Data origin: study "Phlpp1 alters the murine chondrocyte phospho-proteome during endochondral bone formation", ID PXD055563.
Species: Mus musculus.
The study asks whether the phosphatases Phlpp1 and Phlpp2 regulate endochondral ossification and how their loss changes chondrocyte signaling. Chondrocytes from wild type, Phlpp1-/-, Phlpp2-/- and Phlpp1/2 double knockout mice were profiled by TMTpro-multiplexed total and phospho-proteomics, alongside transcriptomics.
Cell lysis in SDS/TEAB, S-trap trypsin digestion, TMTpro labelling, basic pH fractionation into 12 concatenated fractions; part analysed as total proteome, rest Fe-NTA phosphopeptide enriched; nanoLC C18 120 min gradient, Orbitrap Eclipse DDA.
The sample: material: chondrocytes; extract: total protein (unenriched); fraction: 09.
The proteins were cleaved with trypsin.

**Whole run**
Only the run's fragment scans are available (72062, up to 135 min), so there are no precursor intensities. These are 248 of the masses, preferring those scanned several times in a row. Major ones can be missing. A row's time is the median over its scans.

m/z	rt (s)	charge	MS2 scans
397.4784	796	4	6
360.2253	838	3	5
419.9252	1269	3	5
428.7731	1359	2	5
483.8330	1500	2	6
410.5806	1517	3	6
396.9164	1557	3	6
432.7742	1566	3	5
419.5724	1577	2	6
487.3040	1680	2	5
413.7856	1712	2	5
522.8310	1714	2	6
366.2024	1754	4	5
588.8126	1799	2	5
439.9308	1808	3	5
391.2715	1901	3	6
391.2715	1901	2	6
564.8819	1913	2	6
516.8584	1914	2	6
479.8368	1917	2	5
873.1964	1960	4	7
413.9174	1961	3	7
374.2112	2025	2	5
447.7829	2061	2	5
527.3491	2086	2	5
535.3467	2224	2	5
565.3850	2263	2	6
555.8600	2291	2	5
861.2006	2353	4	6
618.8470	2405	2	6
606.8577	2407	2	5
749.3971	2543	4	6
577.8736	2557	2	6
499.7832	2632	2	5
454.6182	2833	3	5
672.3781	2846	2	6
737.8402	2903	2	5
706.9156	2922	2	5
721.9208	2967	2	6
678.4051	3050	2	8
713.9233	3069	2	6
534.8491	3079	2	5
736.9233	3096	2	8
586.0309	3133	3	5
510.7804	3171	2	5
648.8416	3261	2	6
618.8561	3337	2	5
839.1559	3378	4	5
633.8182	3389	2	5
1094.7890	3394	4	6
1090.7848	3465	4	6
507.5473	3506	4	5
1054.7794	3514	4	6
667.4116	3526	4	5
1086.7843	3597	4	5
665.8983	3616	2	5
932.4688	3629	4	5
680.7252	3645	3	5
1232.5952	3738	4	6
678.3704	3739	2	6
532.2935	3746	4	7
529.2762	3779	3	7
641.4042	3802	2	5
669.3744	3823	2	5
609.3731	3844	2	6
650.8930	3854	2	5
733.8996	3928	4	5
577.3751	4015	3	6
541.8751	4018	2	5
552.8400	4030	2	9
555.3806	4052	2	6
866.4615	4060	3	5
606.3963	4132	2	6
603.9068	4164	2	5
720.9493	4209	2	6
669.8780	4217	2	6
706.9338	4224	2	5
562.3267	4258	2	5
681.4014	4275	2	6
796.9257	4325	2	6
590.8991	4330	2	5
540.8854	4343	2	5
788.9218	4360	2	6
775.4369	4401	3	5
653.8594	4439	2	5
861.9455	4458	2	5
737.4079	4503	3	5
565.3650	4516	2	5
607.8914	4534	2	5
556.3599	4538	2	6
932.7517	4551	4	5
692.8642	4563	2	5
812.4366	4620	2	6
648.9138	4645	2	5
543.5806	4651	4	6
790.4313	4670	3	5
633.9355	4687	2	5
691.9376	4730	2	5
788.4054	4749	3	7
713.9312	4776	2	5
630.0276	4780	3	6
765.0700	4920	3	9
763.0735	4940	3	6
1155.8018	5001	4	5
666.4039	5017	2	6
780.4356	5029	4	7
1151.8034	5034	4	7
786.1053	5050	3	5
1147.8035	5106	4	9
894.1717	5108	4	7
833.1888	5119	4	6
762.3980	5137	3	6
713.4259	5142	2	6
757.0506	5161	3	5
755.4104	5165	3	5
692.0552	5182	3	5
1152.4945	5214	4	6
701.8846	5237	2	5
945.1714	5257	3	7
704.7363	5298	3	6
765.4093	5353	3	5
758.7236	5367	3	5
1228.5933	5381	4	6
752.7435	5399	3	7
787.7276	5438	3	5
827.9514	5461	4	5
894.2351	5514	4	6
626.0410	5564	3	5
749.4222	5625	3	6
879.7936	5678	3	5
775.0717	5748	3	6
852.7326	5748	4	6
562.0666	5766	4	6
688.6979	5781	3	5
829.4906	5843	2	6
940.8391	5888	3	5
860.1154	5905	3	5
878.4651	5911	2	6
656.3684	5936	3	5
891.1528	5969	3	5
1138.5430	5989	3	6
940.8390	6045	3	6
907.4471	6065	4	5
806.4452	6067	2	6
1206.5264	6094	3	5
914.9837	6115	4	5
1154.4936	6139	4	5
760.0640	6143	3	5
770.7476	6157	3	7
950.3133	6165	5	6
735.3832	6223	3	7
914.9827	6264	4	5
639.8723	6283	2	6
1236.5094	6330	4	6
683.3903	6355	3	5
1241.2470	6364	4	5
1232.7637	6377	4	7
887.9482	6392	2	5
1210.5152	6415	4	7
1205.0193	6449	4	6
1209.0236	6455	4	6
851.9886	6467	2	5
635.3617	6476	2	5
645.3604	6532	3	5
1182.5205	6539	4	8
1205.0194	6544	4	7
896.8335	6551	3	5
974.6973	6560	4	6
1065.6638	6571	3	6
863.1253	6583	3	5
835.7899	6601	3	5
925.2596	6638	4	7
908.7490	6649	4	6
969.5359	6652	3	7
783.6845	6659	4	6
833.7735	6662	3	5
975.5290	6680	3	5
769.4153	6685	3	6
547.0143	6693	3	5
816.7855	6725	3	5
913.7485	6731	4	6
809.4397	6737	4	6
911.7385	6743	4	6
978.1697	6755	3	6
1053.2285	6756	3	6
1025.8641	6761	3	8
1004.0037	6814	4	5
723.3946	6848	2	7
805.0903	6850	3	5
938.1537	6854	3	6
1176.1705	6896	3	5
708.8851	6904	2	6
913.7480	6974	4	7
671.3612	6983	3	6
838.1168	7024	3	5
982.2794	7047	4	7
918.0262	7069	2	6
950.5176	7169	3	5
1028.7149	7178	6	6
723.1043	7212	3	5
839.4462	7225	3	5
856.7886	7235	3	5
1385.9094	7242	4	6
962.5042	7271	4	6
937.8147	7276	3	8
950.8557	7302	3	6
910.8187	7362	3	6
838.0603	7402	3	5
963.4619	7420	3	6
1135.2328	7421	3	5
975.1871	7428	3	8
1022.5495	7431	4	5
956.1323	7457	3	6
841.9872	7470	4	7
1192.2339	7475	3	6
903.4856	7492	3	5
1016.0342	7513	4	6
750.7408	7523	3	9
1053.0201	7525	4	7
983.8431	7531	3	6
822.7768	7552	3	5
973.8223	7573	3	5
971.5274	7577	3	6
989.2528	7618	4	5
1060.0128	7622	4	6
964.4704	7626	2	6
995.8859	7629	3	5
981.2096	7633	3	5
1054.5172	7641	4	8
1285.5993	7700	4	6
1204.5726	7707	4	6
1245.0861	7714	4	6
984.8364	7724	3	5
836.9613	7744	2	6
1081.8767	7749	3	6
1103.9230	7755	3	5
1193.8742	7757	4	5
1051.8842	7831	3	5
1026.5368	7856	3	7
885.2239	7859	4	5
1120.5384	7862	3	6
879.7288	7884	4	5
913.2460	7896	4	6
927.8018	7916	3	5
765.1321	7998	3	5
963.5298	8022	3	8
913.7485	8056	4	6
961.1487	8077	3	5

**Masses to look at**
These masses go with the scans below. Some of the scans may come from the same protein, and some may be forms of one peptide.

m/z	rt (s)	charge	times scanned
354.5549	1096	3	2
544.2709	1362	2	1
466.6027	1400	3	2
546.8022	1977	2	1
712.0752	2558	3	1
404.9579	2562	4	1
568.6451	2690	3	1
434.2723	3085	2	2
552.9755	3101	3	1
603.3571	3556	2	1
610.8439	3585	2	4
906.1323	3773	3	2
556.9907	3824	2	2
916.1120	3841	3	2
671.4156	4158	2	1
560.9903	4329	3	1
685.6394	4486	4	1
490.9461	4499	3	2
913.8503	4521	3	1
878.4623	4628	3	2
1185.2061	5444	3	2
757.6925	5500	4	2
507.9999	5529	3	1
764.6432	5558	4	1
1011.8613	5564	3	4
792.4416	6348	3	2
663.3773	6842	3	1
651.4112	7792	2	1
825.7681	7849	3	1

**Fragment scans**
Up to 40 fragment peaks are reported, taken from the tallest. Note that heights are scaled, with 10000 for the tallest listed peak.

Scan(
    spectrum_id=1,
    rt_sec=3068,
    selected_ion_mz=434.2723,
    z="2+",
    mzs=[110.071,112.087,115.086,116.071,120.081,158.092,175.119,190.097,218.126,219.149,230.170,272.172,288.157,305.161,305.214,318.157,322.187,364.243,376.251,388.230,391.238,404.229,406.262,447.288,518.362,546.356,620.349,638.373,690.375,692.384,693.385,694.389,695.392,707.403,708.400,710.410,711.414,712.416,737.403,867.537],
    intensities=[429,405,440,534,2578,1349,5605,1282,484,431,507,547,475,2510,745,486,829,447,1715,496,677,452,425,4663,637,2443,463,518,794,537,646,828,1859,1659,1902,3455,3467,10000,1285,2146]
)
Sequences that fit: not identified

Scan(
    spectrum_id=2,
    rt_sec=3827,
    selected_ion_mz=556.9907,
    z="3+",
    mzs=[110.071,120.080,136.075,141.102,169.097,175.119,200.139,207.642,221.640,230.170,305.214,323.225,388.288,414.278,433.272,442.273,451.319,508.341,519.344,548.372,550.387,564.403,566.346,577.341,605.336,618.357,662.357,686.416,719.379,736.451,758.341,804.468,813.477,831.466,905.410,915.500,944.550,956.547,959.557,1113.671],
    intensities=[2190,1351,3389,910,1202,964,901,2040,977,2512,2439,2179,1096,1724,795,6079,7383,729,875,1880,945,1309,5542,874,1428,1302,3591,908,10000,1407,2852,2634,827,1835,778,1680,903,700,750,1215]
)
Sequences that fit:
* [TMTpro]-HYGGLTGLN[Deamidated]K[TMTpro], probability 0.99
Peak assignments: 451.319 = y1; 566.346 = y2; 736.451 = y4; 442.273 = b1; 221.640 = b1^2; 605.336 = b2; 662.357 = b3; 719.379 = b4; 915.500 = b6-H2O; 414.278 = a1; 577.341 = a2; 110.071 = imm(H); 136.075 = imm(Y); 305.214 = tag ion

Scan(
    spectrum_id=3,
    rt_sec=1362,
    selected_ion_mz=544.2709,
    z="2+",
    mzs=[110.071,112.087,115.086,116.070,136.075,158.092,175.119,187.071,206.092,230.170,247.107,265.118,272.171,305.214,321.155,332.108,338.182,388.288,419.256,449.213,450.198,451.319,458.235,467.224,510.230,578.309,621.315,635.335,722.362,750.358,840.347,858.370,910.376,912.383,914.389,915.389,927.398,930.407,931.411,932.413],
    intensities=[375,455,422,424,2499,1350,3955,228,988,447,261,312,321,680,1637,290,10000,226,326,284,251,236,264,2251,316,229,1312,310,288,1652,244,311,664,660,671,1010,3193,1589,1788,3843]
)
Sequences that fit:
* [TMTpro]-SGEGDYR, probability 0.95
Peak assignments: 175.119 = y1; 338.182 = y2; 510.230 = y4; 578.309 = b3; 635.335 = b4; 750.358 = b5; 158.092 = y1-NH3; 321.155 = y2-NH3; 247.107 = y4-NH3^2; 722.362 = a5; 187.071 = internal-GE; 112.087 = imm(R-NH3); 136.075 = imm(Y); 305.214 = tag ion

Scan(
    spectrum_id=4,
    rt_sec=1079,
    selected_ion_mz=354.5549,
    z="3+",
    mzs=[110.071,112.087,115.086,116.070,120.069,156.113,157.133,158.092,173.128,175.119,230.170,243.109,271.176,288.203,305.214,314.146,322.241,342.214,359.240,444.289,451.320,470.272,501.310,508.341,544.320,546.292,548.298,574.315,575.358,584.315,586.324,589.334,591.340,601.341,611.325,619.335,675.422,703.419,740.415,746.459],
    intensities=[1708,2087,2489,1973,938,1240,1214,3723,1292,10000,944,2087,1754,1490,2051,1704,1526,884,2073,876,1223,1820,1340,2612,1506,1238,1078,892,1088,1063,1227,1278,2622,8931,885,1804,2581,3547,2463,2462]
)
Sequences that fit:
* [TMTpro]-RGGQALR, probability 0.99
Peak assignments: 175.119 = y1; 288.203 = y2; 359.240 = y3; 544.320 = y5; 601.341 = y6; 575.358 = b3; 703.419 = b4; 158.092 = y1-NH3; 271.176 = y2-NH3; 342.214 = y3-NH3; 470.272 = y4-NH3; 584.315 = y6-NH3; 501.310 = b2-NH3; 675.422 = a4; 243.109 = internal-GGQ; 314.146 = internal-GGQA; 112.087 = imm(R-NH3); 305.214 = tag ion

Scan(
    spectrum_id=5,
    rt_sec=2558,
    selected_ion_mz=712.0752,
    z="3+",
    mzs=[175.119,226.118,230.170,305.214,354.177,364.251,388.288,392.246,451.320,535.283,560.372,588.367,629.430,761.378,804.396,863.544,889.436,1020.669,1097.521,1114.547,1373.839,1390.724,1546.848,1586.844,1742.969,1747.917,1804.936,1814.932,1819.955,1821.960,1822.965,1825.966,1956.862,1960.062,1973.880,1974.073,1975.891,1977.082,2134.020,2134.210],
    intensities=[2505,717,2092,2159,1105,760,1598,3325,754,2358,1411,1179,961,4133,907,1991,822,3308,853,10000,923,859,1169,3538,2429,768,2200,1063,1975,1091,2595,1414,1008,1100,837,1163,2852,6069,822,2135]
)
Sequences that fit:
* [TMTpro]-SPVK[TMTpro]PQQPESTTAR, probability 0.99
Peak assignments: 175.119 = y1; 535.283 = y5; 761.378 = y7; 889.436 = y8; 1114.547 = y10; 1546.848 = y11; 1742.969 = y13; 392.246 = b1; 588.367 = b3; 1020.669 = b4; 1373.839 = b7; 1097.521 = y10-NH3; 364.251 = a1; 560.372 = a3; 2134.210 = parent; 226.118 = internal-PQ; 354.177 = internal-PQQ; 629.430 = internal-PVK[TMTpro]; 305.214 = tag ion

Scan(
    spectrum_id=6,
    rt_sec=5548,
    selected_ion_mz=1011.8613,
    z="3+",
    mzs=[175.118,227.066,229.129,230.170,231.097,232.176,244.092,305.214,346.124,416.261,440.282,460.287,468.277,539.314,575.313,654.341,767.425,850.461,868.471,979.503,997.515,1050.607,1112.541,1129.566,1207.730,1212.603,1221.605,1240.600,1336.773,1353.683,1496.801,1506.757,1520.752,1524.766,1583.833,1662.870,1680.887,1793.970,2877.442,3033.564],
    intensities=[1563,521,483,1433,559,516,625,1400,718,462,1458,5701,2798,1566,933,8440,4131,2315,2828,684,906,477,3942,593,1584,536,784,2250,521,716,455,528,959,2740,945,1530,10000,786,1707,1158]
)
Sequences that fit:
* [TMTpro]-YADLTEDQLPSC[Carbamidomethyl]ESLK[TMTpro]DTIAR, probability 0.99
Peak assignments: 175.118 = y1; 460.287 = y4; 575.313 = y5; 1207.730 = y8; 1336.773 = y9; 1496.801 = y10; 1583.833 = y11; 1680.887 = y12; 1793.970 = y13; 468.277 = b1; 539.314 = b2; 654.341 = b3; 767.425 = b4; 868.471 = b5; 997.515 = b6; 1112.541 = b7; 1240.600 = b8; 1353.683 = b9; 229.129 = y2-NH3; 1662.870 = y12-H2O; 850.461 = b5-H2O; 979.503 = b6-H2O; 1520.752 = b11-NH3; 440.282 = a1; 1212.603 = a8; 3033.564 = parent; 231.097 = internal-TE; 244.092 = internal-DQ; 346.124 = internal-TED; 305.214 = tag ion

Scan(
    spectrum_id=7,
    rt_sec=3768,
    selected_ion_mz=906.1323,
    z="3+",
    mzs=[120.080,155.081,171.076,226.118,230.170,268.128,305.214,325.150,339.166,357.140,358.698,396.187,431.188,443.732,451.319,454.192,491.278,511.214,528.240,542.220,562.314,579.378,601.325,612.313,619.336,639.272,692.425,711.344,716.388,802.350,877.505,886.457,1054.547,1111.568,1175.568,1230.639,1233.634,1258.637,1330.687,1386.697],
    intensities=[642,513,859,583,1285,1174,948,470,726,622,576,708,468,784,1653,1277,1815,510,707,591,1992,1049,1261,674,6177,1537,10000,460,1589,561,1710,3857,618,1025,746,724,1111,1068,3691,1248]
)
Sequences that fit:
* [TMTpro]-GEAGPP[Oxidation]GPAGFAGPP[Oxidation]GADGQP[Oxidation]GAK[TMTpro], probability 0.75
Peak assignments: 451.319 = y1; 579.378 = y3; 692.425 = y4; 877.505 = y6; 1233.634 = y10; 1330.687 = y11; 491.278 = b2; 562.314 = b3; 619.336 = b4; 716.388 = b5; 886.457 = b7; 1054.547 = b9; 1111.568 = b10; 1258.637 = b11; 1386.697 = b13; 601.325 = b4-H2O; 1230.639 = a11; 155.081 = internal-GP; 171.076 = internal-P[Oxidation]G; 226.118 = internal-AGP; 268.128 = internal-GPP[Oxidation]; 325.150 = internal-GPP[Oxidation]G; 339.166 = internal-AGPP[Oxidation]; 357.140 = internal-P[Oxidation]GAD; 396.187 = internal-P[Oxidation]GPAG; 454.192 = internal-PP[Oxidation]GAD; 511.214 = internal-PP[Oxidation]GADG; 542.220 = internal-P[Oxidation]GADGQ; 120.080 = imm(F); 305.214 = tag ion

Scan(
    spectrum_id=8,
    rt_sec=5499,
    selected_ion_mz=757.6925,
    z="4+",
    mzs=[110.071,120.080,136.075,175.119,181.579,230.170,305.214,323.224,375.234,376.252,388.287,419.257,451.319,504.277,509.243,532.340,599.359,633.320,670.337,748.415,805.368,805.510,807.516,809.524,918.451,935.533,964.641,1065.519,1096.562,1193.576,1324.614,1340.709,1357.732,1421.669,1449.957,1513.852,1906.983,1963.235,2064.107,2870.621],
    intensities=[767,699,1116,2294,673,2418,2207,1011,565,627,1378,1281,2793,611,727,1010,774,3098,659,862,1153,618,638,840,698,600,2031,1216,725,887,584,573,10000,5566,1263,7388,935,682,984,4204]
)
Sequences that fit:
* [TMTpro]-NLK[TMTpro]PIK[TMTpro]PMQFLGDEETVR, probability 0.99
Peak assignments: 175.119 = y1; 375.234 = y3; 504.277 = y4; 633.320 = y5; 805.368 = y7; 918.451 = y8; 1065.519 = y9; 1193.576 = y10; 1324.614 = y11; 1421.669 = y12; 2064.107 = y15; 419.257 = b1; 532.340 = b2; 964.641 = b3; 1963.235 = b9; 120.080 = imm(F); 305.214 = tag ion

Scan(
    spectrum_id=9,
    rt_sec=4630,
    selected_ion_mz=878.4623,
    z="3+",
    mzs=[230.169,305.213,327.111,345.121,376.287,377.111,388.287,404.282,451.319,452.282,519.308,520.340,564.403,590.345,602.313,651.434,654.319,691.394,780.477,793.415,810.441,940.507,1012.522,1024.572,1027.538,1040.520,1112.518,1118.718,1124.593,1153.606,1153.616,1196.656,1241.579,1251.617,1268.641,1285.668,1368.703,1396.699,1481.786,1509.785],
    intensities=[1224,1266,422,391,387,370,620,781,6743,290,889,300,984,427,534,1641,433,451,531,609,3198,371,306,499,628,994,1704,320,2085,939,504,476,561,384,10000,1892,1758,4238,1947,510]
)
Sequences that fit:
* [TMTpro]-RYADLTEDQLPSC[Carbamidomethyl]ESLK[TMTpro], probability 0.99
Peak assignments: 451.319 = y1; 564.403 = y2; 651.434 = y3; 780.477 = y4; 940.507 = y5; 1027.538 = y6; 1124.593 = y7; 810.441 = b4; 1024.572 = b6; 1153.616 = b7; 1268.641 = b8; 1396.699 = b9; 1509.785 = b10; 793.415 = b4-NH3; 1251.617 = b8-NH3; 1368.703 = a9; 1481.786 = a10; 327.111 = internal-PSC[Carbamidomethyl]-H2O; 345.121 = internal-PSC[Carbamidomethyl]; 377.111 = internal-SC[Carbamidomethyl]E; 305.213 = tag ion

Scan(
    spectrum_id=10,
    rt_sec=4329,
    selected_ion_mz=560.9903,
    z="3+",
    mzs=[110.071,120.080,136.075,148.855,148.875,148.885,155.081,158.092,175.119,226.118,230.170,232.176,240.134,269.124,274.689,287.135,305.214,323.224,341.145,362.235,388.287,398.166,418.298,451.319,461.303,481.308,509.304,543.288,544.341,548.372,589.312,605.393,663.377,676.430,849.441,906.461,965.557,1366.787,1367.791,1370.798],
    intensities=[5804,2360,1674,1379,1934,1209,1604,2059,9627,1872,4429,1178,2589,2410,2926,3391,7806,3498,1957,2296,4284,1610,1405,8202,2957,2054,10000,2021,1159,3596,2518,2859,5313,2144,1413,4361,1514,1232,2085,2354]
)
Sequences that fit:
* [TMTpro]-GFPGADGVAGPK[TMTpro], probability 0.99
Peak assignments: 451.319 = y1; 548.372 = y2; 274.689 = y2^2; 605.393 = y3; 676.430 = y4; 362.235 = b1; 509.304 = b2; 663.377 = b4; 849.441 = b6; 906.461 = b7; 481.308 = a2; 226.118 = internal-PGA; 341.145 = internal-PGAD; 398.166 = internal-PGADG; 120.080 = imm(F); 305.214 = tag ion

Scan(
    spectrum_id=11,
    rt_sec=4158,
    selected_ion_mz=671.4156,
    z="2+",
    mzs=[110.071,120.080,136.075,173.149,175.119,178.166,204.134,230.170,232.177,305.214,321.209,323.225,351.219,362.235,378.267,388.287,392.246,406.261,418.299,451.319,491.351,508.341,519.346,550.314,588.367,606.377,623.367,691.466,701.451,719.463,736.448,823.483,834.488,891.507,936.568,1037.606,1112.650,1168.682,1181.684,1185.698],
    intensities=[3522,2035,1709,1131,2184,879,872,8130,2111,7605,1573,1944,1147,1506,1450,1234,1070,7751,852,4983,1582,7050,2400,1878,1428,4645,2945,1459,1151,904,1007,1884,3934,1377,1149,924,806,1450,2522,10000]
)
Sequences that fit:
* [TMTpro]-TISIDGK[TMTpro], probability 0.99
Peak assignments: 451.319 = y1; 508.341 = y2; 623.367 = y3; 736.448 = y4; 823.483 = y5; 936.568 = y6; 406.261 = b1; 519.346 = b2; 606.377 = b3; 719.463 = b4; 834.488 = b5; 891.507 = b6; 588.367 = b3-H2O; 701.451 = b4-H2O; 378.267 = a1; 491.351 = a2; 691.466 = a4; 305.214 = tag ion

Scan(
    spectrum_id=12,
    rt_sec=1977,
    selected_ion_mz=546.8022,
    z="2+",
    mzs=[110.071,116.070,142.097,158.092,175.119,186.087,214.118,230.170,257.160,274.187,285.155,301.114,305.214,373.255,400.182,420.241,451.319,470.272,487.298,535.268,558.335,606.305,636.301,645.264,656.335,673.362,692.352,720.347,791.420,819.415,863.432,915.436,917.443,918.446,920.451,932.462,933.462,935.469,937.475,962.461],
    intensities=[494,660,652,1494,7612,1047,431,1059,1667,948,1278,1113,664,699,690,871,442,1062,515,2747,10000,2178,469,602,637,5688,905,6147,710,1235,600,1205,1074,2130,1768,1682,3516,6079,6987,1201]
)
Sequences that fit:
* [TMTpro]-DDANVVR, probability 0.99
Peak assignments: 175.119 = y1; 274.187 = y2; 373.255 = y3; 487.298 = y4; 558.335 = y5; 673.362 = y6; 420.241 = b1; 535.268 = b2; 606.305 = b3; 720.347 = b4; 819.415 = b5; 158.092 = y1-NH3; 257.160 = y2-NH3; 470.272 = y4-NH3; 656.335 = y6-NH3; 692.352 = a4; 791.420 = a5; 186.087 = internal-AN; 214.118 = internal-NV; 285.155 = internal-ANV; 301.114 = internal-DAN; 400.182 = internal-DANV; 305.214 = tag ion

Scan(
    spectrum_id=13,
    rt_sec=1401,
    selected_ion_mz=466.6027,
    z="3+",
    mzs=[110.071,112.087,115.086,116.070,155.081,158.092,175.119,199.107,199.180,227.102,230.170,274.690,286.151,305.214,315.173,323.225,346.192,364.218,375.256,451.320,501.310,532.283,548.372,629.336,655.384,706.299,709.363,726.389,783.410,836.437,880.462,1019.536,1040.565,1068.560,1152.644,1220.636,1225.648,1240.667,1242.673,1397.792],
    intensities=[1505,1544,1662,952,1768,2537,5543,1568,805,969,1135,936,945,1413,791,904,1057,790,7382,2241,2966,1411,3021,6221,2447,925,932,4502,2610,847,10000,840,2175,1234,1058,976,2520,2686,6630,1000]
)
Sequences that fit:
* [TMTpro]-GRPGPPGTAGAR, probability 0.99
Peak assignments: 175.119 = y1; 532.283 = y6; 629.336 = y7; 315.173 = y7^2; 726.389 = y8; 783.410 = y9; 880.462 = y10; 346.192 = y11^3; 1152.644 = b10; 158.092 = y1-NH3; 286.151 = y3-NH3; 709.363 = y8-NH3; 1019.536 = y11-NH3; 501.310 = b2-NH3; 655.384 = b4-NH3; 1397.792 = parent; 155.081 = internal-PG; 112.087 = imm(R-NH3); 305.214 = tag ion

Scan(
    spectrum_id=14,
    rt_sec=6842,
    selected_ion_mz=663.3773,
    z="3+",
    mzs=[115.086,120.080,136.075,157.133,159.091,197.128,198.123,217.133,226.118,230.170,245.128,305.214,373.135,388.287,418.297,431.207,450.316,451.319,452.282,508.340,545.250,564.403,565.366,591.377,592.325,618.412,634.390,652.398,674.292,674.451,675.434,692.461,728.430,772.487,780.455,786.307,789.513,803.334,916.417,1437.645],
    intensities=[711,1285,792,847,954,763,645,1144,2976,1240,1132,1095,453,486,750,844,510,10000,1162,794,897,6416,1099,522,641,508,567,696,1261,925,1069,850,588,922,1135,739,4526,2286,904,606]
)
Sequences that fit:
* ALPFWNEEIVPQIK[TMTpro], probability 0.90
Peak assignments: 451.319 = y1; 564.403 = y2; 692.461 = y3; 789.513 = y4; 674.451 = y3-H2O; 675.434 = y3-NH3; 772.487 = y4-NH3; 157.133 = a2; 197.128 = internal-VP; 198.123 = internal-PQ-CO; 217.133 = internal-PF-CO; 226.118 = internal-PQ; 245.128 = internal-PF; 373.135 = internal-NEE; 431.207 = internal-PFW; 545.250 = internal-PFWN; 674.292 = internal-PFWNE; 803.334 = internal-PFWNEE; 120.080 = imm(F); 159.091 = imm(W); 305.214 = tag ion

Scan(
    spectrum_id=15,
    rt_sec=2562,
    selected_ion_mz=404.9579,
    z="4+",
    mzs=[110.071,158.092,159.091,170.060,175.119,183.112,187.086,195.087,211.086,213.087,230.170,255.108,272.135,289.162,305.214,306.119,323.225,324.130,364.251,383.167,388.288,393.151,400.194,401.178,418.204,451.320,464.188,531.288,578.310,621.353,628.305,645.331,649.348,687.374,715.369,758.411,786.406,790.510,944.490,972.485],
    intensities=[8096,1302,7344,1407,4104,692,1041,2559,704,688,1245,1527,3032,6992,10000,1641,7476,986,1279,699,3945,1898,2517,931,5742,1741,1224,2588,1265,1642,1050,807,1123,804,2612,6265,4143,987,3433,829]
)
Sequences that fit:
* [TMTpro]-HGESAWNLENR, probability 0.99
Peak assignments: 175.119 = y1; 289.162 = y2; 418.204 = y3; 531.288 = y4; 645.331 = y5; 715.369 = b4; 786.406 = b5; 972.485 = b6; 158.092 = y1-NH3; 272.135 = y2-NH3; 400.194 = y3-H2O; 401.178 = y3-NH3; 628.305 = y5-NH3; 687.374 = a4; 758.411 = a5; 944.490 = a6; 110.071 = imm(H); 159.091 = imm(W); 305.214 = tag ion

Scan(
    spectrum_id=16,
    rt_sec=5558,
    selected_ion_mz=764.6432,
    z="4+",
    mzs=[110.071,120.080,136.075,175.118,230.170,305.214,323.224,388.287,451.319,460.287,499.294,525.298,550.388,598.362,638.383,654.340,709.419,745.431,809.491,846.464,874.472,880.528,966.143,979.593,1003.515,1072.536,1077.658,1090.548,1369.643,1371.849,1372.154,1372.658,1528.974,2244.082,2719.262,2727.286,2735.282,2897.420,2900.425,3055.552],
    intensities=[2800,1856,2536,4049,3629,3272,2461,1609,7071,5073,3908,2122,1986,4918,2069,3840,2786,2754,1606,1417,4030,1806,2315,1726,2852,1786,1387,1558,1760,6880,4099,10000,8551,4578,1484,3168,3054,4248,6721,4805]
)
Sequences that fit:
* [TMTpro]-YADLTEDQLPSC[Carbamidomethyl]ESLK[TMTpro]DTIAR with a sodium ion in place of a proton (+21.982 Da) (unlocalised), probability 0.40
Peak assignments: 175.118 = y1; 460.287 = y4; 654.340 = b3; 3055.552 = parent; 136.075 = imm(Y); 305.214 = tag ion

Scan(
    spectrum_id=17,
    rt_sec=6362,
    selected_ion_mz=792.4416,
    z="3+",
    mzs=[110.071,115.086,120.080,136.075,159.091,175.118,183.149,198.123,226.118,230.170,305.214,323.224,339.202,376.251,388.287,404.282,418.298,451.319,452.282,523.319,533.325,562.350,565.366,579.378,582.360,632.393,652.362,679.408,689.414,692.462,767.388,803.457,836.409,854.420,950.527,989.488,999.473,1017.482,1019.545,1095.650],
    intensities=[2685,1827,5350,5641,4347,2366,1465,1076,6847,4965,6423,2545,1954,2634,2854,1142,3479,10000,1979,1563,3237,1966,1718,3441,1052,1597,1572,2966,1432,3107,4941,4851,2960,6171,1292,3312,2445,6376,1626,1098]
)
Sequences that fit:
* [TMTpro]-AFEDSYPQLQSIIQK[TMTpro], probability 0.99
Peak assignments: 451.319 = y1; 579.378 = y2; 692.462 = y3; 376.251 = b1; 523.319 = b2; 652.362 = b3; 767.388 = b4; 854.420 = b5; 1017.482 = b6; 562.350 = y2-NH3; 836.409 = b5-H2O; 999.473 = b6-H2O; 989.488 = a6; 198.123 = internal-PQ-CO; 226.118 = internal-PQ; 339.202 = internal-PQL; 120.080 = imm(F); 136.075 = imm(Y); 305.214 = tag ion

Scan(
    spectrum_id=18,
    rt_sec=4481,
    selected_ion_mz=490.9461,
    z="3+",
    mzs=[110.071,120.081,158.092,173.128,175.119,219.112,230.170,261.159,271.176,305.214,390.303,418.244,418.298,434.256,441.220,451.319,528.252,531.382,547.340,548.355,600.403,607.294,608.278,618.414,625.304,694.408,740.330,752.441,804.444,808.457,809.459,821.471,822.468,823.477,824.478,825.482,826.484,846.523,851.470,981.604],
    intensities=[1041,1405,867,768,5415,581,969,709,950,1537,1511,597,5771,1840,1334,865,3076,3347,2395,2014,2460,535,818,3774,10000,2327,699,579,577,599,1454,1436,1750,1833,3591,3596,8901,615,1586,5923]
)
Sequences that fit:
* [TMTpro]-LLSLDPSHER, probability 0.99
Peak assignments: 175.119 = y1; 441.220 = y3; 528.252 = y4; 625.304 = y5; 740.330 = y6; 418.298 = b1; 531.382 = b2; 618.414 = b3; 846.523 = b5; 158.092 = y1-NH3; 607.294 = y5-H2O; 608.278 = y5-NH3; 600.403 = b3-H2O; 390.303 = a1; 110.071 = imm(H); 305.214 = tag ion

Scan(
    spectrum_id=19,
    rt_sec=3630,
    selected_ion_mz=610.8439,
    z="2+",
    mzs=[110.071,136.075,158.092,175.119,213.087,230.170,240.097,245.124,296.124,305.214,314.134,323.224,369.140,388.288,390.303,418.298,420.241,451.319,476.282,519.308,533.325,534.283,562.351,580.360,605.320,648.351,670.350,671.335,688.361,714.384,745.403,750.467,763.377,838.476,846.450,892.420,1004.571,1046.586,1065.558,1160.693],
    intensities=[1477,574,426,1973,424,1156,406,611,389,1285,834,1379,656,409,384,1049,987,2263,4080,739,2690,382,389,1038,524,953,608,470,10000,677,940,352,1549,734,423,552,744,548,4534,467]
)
Sequences that fit:
* [TMTpro]-LDPDTISR, probability 0.99
Peak assignments: 175.119 = y1; 476.282 = y4; 688.361 = y6; 418.298 = b1; 533.325 = b2; 745.403 = b4; 846.450 = b5; 158.092 = y1-NH3; 245.124 = y2-NH3; 670.350 = y6-H2O; 671.335 = y6-NH3; 390.303 = a1; 213.087 = internal-DP; 296.124 = internal-PDT-H2O; 314.134 = internal-PDT; 305.214 = tag ion

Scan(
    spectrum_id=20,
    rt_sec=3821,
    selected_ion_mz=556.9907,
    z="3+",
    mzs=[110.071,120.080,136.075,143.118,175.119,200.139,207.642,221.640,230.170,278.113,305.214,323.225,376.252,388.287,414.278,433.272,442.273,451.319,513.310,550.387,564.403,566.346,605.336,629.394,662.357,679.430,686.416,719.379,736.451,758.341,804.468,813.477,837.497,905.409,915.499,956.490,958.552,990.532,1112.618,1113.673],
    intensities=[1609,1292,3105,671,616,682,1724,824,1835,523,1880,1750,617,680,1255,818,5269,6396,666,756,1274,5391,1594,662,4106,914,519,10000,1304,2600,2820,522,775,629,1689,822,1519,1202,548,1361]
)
The same precursor as scan 2 and at about the same time. Shared peaks include that scan's b1, b1^2, b2, b3, b4, y1, y2 and y4.
Sequences that fit:
* [TMTpro]-HYGGLTGLN[Deamidated]K[TMTpro], probability 0.99
Peak assignments: 451.319 = y1; 566.346 = y2; 679.430 = y3; 736.451 = y4; 837.497 = y5; 442.273 = b1; 221.640 = b1^2; 605.336 = b2; 662.357 = b3; 719.379 = b4; 990.532 = b7; 915.499 = b6-H2O; 414.278 = a1; 278.113 = internal-YGG; 110.071 = imm(H); 136.075 = imm(Y); 305.214 = tag ion

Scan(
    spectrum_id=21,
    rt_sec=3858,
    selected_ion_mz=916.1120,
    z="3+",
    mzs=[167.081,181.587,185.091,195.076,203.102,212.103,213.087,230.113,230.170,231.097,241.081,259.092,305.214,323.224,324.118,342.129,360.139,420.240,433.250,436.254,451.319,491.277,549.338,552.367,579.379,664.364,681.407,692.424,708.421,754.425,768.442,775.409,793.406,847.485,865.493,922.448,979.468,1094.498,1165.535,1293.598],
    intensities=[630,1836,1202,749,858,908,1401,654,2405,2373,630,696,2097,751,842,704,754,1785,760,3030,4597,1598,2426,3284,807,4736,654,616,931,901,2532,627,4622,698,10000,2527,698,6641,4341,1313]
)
Sequences that fit:
* [TMTpro]-MLDEEGDAQTEETQPSETK[TMTpro], probability 0.99
Peak assignments: 451.319 = y1; 552.367 = y2; 681.407 = y3; 768.442 = y4; 865.493 = y5; 433.250 = y5^2; 436.254 = b1; 549.338 = b2; 664.364 = b3; 793.406 = b4; 922.448 = b5; 979.468 = b6; 1094.498 = b7; 1165.535 = b8; 1293.598 = b9; 847.485 = y5-H2O; 167.081 = internal-PS-H2O; 185.091 = internal-PS; 203.102 = internal-TE-CO; 212.103 = internal-QT-H2O; 213.087 = internal-TE-H2O; 230.113 = internal-QT; 231.097 = internal-TE; 241.081 = internal-EE-H2O; 259.092 = internal-EE; 342.129 = internal-TEE-H2O; 360.139 = internal-TEE; 305.214 = tag ion

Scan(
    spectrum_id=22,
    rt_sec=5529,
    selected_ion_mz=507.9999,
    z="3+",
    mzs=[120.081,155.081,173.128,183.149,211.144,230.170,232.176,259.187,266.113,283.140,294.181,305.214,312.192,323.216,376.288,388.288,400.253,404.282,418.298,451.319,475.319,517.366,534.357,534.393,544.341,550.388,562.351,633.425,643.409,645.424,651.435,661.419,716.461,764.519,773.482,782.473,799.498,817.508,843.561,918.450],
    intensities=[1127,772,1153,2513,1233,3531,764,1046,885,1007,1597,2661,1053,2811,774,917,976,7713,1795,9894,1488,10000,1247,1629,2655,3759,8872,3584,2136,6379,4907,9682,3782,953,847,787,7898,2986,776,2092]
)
Sequences that fit:
* [TMTpro]-LGSVPLTVK[TMTpro], probability 0.99
Peak assignments: 451.319 = y1; 550.388 = y2; 651.435 = y3; 764.519 = y4; 418.298 = b1; 475.319 = b2; 562.351 = b3; 661.419 = b4; 633.425 = y3-H2O; 843.561 = y5-H2O; 544.341 = b3-H2O; 643.409 = b4-H2O; 534.357 = a3; 183.149 = internal-PL-CO; 211.144 = internal-PL; 294.181 = internal-PLT-H2O; 312.192 = internal-PLT; 305.214 = tag ion

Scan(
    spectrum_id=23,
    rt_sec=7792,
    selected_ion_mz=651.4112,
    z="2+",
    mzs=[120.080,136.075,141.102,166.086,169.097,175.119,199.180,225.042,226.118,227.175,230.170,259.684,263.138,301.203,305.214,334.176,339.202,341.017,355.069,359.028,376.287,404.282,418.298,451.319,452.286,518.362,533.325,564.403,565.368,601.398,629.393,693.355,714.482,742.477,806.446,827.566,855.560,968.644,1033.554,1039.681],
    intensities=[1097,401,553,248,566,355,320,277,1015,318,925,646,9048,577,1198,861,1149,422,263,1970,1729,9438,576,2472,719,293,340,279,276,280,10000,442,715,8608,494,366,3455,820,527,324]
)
Sequences that fit:
* [TMTpro]-VPQLLIAPF, probability 0.99
Peak assignments: 166.086 = y1; 263.138 = y2; 334.176 = y3; 404.282 = b1; 629.393 = b3; 742.477 = b4; 855.560 = b5; 968.644 = b6; 1039.681 = b7; 376.287 = a1; 601.398 = a3; 714.482 = a4; 827.566 = a5; 141.102 = internal-AP-CO; 169.097 = internal-AP; 199.180 = internal-LL-CO; 226.118 = internal-PQ; 227.175 = internal-LL; 339.202 = internal-PQL; 452.286 = internal-PQLL; 565.368 = internal-PQLLI; 120.080 = imm(F); 305.214 = tag ion

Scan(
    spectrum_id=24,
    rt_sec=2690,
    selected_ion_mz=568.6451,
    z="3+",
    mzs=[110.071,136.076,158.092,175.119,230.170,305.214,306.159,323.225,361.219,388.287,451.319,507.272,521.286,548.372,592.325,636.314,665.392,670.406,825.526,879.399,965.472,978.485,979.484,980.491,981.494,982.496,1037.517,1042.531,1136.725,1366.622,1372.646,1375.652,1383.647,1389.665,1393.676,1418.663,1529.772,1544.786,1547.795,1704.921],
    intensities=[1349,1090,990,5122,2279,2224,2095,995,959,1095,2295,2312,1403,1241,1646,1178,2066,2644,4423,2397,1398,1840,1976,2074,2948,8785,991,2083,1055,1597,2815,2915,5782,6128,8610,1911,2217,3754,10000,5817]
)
Sequences that fit:
* [TMTpro]-SDEQDAFK[TMTpro]R, probability 0.90
Peak assignments: 175.119 = y1; 825.526 = y4; 507.272 = b2; 636.314 = b3; 879.399 = b5; 158.092 = y1-NH3; 305.214 = tag ion

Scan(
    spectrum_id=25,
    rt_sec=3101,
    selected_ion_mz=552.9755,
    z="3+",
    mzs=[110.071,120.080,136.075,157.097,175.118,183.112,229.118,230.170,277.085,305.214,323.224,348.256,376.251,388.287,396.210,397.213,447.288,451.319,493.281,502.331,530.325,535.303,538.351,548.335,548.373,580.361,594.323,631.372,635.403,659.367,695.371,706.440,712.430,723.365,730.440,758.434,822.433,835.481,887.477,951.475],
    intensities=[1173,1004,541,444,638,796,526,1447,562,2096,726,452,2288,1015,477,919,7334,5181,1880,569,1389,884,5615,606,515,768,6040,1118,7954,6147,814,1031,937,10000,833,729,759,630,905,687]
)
Sequences that fit:
* [TMTpro]-AAM[Oxidation]EVEAPSK[TMTpro], probability 0.99
Peak assignments: 451.319 = y1; 538.351 = y2; 635.403 = y3; 706.440 = y4; 835.481 = y5; 376.251 = b1; 447.288 = b2; 594.323 = b3; 723.365 = b4; 822.433 = b5; 951.475 = b6; 530.325 = b3-CH4SO; 659.367 = b4-CH4SO; 758.434 = b5-CH4SO; 887.477 = b6-CH4SO; 348.256 = a1; 695.371 = a4; 229.118 = internal-EV; 277.085 = internal-M[Oxidation]E; 305.214 = tag ion

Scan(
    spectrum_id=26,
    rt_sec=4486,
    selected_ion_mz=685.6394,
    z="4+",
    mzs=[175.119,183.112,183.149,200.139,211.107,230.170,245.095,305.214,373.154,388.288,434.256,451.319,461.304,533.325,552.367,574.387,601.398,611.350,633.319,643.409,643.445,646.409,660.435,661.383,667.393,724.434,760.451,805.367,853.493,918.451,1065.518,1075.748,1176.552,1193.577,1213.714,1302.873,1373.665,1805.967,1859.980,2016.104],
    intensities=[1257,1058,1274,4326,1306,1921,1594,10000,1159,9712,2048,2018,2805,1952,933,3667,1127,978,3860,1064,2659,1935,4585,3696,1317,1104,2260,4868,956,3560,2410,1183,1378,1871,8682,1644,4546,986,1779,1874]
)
Compared with scan 8, this peptide measures about 288.21 Da lighter. Recurring here: scan 8's y1, y5, y7, y8, y9 and y10.
Sequences that fit:
* NLK[TMTpro]PIK[TMTpro]PM[Oxidation]QFLGDEETVR, probability 0.55
* NLK[TMTpro]PIK[TMTpro]P[Oxidation]MQFLGDEETVR, probability 0.35
The site of the modification is ambiguous.
Peak assignments, assuming the first: 175.119 = y1; 633.319 = y5; 805.367 = y7; 918.451 = y8; 1065.518 = y9; 1193.577 = y10; 660.435 = b3; 1302.873 = b6; 1176.552 = y10-NH3; 1373.665 = y12-CH4SO; 1805.967 = y13-CH4SO; 2016.104 = y15-CH4SO; 211.107 = b2-NH3; 643.409 = b3-NH3; 200.139 = a2; 373.154 = internal-PM[Oxidation]Q; 643.445 = internal-LK[TMTpro]P; 1075.748 = internal-K[TMTpro]PIK[TMTpro]; 305.214 = tag ion

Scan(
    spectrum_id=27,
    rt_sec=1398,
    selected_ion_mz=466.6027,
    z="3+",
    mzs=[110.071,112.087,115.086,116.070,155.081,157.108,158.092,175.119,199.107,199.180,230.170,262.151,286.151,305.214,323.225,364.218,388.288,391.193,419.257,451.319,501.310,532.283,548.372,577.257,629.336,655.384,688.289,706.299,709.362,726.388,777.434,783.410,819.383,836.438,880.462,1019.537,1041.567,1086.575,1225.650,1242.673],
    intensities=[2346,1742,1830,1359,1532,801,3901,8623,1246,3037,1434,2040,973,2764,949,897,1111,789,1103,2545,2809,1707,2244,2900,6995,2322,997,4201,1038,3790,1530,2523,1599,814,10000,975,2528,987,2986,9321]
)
Same precursor as scan 13 and at about the same time. The peaks in common include that scan's y1, y6, y7, y8, y9 and y10.
Sequences that fit:
* [TMTpro]-GRPGPPGTAGAR, probability 0.99
Peak assignments: 175.119 = y1; 532.283 = y6; 629.336 = y7; 726.388 = y8; 783.410 = y9; 880.462 = y10; 157.108 = y1-H2O; 158.092 = y1-NH3; 286.151 = y3-NH3; 709.362 = y8-NH3; 1019.537 = y11-NH3; 501.310 = b2-NH3; 655.384 = b4-NH3; 155.081 = internal-PG; 112.087 = imm(R-NH3); 305.214 = tag ion

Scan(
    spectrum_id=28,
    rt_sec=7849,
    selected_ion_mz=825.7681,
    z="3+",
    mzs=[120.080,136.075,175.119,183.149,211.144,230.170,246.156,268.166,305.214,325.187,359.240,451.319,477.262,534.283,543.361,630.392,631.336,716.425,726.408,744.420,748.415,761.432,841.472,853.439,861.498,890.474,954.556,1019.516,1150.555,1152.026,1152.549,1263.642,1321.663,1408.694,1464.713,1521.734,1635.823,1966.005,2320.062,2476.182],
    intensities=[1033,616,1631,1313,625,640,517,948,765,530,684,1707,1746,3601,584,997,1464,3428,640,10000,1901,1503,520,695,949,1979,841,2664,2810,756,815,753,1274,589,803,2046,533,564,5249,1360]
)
Sequences that fit:
* [TMTpro]-GN[Deamidated]GPLPLGGSGLMEEMSALLAR, probability 0.98
Peak assignments: 175.119 = y1; 246.156 = y2; 359.240 = y3; 543.361 = y5; 630.392 = y6; 761.432 = y7; 890.474 = y8; 1019.516 = y9; 1150.555 = y10; 1263.642 = y11; 1464.713 = y14; 1521.734 = y15; 477.262 = b2; 534.283 = b3; 631.336 = b4; 744.420 = b5; 841.472 = b6; 954.556 = b7; 726.408 = b5-H2O; 716.425 = a5; 183.149 = internal-PL-CO; 211.144 = internal-PL; 268.166 = internal-GPL; 325.187 = internal-PLGG; 305.214 = tag ion

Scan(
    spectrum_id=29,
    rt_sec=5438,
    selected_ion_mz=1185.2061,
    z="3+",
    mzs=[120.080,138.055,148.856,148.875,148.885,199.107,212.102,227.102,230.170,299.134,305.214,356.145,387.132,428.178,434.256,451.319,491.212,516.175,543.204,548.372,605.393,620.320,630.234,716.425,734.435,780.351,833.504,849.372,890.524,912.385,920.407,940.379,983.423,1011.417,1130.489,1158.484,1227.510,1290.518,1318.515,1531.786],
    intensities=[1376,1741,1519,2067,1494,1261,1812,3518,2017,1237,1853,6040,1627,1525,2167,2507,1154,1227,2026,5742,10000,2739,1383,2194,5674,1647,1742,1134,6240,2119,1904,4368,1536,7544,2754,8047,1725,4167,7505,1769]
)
Sequences that fit:
* [TMTpro]-EGEC[Carbamidomethyl]C[Carbamidomethyl]AFC[Carbamidomethyl]PEEYVSPNSEDVGVEGPK[TMTpro], probability 0.99
Peak assignments: 451.319 = y1; 548.372 = y2; 605.393 = y3; 734.435 = y4; 833.504 = y5; 890.524 = y6; 1531.786 = y12; 434.256 = b1; 620.320 = b3; 780.351 = b4; 940.379 = b5; 1011.417 = b6; 1158.484 = b7; 1318.515 = b8; 716.425 = y4-H2O; 912.385 = a5; 983.423 = a6; 1130.489 = a7; 1290.518 = a8; 199.107 = internal-PE-CO; 212.102 = internal-PN; 227.102 = internal-PE; 299.134 = internal-SPN; 356.145 = internal-PEE; 387.132 = internal-C[Carbamidomethyl]PE; 428.178 = internal-PNSE; 516.175 = internal-C[Carbamidomethyl]PEE; 543.204 = internal-PNSED; 120.080 = imm(F); 305.214 = tag ion

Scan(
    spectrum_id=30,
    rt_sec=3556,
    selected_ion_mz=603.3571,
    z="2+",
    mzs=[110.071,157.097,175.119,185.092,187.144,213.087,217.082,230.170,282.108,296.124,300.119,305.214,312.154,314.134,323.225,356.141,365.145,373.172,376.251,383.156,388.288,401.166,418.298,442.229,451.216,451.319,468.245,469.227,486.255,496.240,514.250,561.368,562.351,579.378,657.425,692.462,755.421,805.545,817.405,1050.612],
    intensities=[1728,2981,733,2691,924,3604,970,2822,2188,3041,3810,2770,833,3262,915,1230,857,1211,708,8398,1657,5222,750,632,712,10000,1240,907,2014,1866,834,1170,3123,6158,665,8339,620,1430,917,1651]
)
Sequences that fit:
* SPDTILQK[TMTpro], probability 0.99
Peak assignments: 451.319 = y1; 579.378 = y2; 692.462 = y3; 805.545 = y4; 185.092 = b2; 300.119 = b3; 401.166 = b4; 514.250 = b5; 561.368 = y2-H2O; 562.351 = y2-NH3; 282.108 = b3-H2O; 383.156 = b4-H2O; 496.240 = b5-H2O; 157.097 = a2; 373.172 = a4; 486.255 = a5; 213.087 = internal-PD; 217.082 = internal-DT; 296.124 = internal-PDT-H2O; 314.134 = internal-PDT; 305.214 = tag ion

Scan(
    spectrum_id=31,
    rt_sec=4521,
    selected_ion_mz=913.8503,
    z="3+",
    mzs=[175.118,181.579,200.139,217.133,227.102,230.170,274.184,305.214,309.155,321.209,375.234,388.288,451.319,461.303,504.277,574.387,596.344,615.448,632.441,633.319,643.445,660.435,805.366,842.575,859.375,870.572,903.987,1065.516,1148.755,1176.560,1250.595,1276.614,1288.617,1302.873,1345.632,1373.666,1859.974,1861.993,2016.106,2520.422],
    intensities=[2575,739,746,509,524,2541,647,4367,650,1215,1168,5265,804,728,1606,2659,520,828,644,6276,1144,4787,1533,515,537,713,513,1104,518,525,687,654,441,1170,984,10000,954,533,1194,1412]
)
Relative to scan 8, this peptide measures about 288.21 Da lighter. Shared peaks include that scan's y1, y3, y4, y5, y7 and y9.
Sequences that fit:
* NLK[TMTpro]PIK[TMTpro]PM[Oxidation]QFLGDEETVR, probability 0.80
* NLK[TMTpro]PIK[TMTpro]P[Oxidation]MQFLGDEETVR, probability 0.15
The site of the modification is ambiguous.
Peak assignments, assuming the first: 175.118 = y1; 274.184 = y2; 375.234 = y3; 504.277 = y4; 633.319 = y5; 805.366 = y7; 1065.516 = y9; 660.435 = b3; 870.572 = b5; 1302.873 = b6; 1176.560 = y10-NH3; 1276.614 = y11-CH4SO; 1373.666 = y12-CH4SO; 2016.106 = y15-CH4SO; 200.139 = a2; 632.441 = a3; 842.575 = a5; 643.445 = internal-LK[TMTpro]P; 305.214 = tag ion

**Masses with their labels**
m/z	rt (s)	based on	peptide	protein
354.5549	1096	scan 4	[TMTpro]-RGGQALR	Pgam1
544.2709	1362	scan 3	[TMTpro]-SGEGDYR	P4ha2
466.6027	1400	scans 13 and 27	[TMTpro]-GRPGPPGTAGAR	Col1a1
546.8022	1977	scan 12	[TMTpro]-DDANVVR	Col1a1
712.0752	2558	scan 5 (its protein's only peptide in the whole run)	[TMTpro]-SPVK[TMTpro]PQQPESTTAR	Heatr6 (rests on one peptide)
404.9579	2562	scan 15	[TMTpro]-HGESAWNLENR	Pgam1
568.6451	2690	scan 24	[TMTpro]-SDEQDAFK[TMTpro]R	a variant or close relative of P4ha2
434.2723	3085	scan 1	unknown	-
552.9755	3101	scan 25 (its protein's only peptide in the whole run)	[TMTpro]-AAM[Oxidation]EVEAPSK[TMTpro]	Uncharacterized protein C11orf98 homolog (Q9D937) (rests on one peptide)
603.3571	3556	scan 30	SPDTILQK[TMTpro]	Eif2s2
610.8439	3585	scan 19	[TMTpro]-LDPDTISR	P4ha2
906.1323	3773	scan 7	[TMTpro]-GEAGPP[Oxidation]GPAGFAGPP[Oxidation]GADGQP[Oxidation]GAK[TMTpro] (uncertain)	Col1a1, if the peptide is right
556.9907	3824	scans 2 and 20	[TMTpro]-HYGGLTGLN[Deamidated]K[TMTpro]	Pgam1 (or a close relative)
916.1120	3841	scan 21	[TMTpro]-MLDEEGDAQTEETQPSETK[TMTpro]	Eif2s2
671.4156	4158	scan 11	[TMTpro]-TISIDGK[TMTpro]	Vps35l
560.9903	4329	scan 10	[TMTpro]-GFPGADGVAGPK[TMTpro]	Col1a1
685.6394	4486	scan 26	NLK[TMTpro]PIK[TMTpro]PM[Oxidation]QFLGDEETVR (site uncertain)	Pgam1
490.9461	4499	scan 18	[TMTpro]-LLSLDPSHER	P4ha2
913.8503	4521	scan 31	NLK[TMTpro]PIK[TMTpro]PM[Oxidation]QFLGDEETVR (site uncertain)	Pgam1
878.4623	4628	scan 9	[TMTpro]-RYADLTEDQLPSC[Carbamidomethyl]ESLK[TMTpro]	Pgam1
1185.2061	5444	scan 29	[TMTpro]-EGEC[Carbamidomethyl]C[Carbamidomethyl]AFC[Carbamidomethyl]PEEYVSPNSEDVGVEGPK[TMTpro]	Col1a1
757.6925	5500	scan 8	[TMTpro]-NLK[TMTpro]PIK[TMTpro]PMQFLGDEETVR	Pgam1
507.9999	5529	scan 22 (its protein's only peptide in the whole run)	[TMTpro]-LGSVPLTVK[TMTpro]	Tcaf1 (rests on one peptide)
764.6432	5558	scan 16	[TMTpro]-YADLTEDQLPSC[Carbamidomethyl]ESLK[TMTpro]DTIAR plus a sodium ion in place of a proton (+21.982 Da), site not determined (only a guess)	Pgam1, if the peptide is right
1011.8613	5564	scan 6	[TMTpro]-YADLTEDQLPSC[Carbamidomethyl]ESLK[TMTpro]DTIAR	Pgam1
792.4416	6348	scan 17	[TMTpro]-AFEDSYPQLQSIIQK[TMTpro]	Vps35l
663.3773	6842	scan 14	ALPFWNEEIVPQIK[TMTpro]	Pgam1
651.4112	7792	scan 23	[TMTpro]-VPQLLIAPF	P4ha2
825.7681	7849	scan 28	[TMTpro]-GN[Deamidated]GPLPLGGSGLMEEMSALLAR	Enah

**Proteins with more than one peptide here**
- Scans 2, 4, 6, 8, 9, 14, 15, 20, 26 and 31: 7 peptides of Phosphoglycerate mutase 1 (Pgam1, Q9DBJ1). These scans cover residues 11-21, 40-46, 91-100, 141-176 and 223-240 of its 254 residues. 1 of the peptides could also come from a close relative. Scan 16 may belong here too.
- Scans 3, 18, 19, 23 and 24: 5 peptides of Prolyl 4-hydroxylase subunit alpha-2 (P4ha2, Q60716) or of its close relatives.
- Scans 10, 12, 13, 27 and 29: 4 peptides of Collagen alpha-1(I) chain (Col1a1, P11087). These scans cover residues 79-104, 300-311, 483-494 and 1208-1214 of its 1453 residues. Scan 7 may belong here too.
- Scans 11 and 17: 2 peptides of VPS35 endosomal protein-sorting factor-like (Vps35l, Q8BWQ6). These scans cover residues 538-552 and 758-764 of its 963 residues.
- Scans 21 and 30: 2 peptides of Eukaryotic translation initiation factor 2 subunit 2 (Eif2s2, Q99L45). These scans cover residues 24-42 and 284-291 of its 331 residues.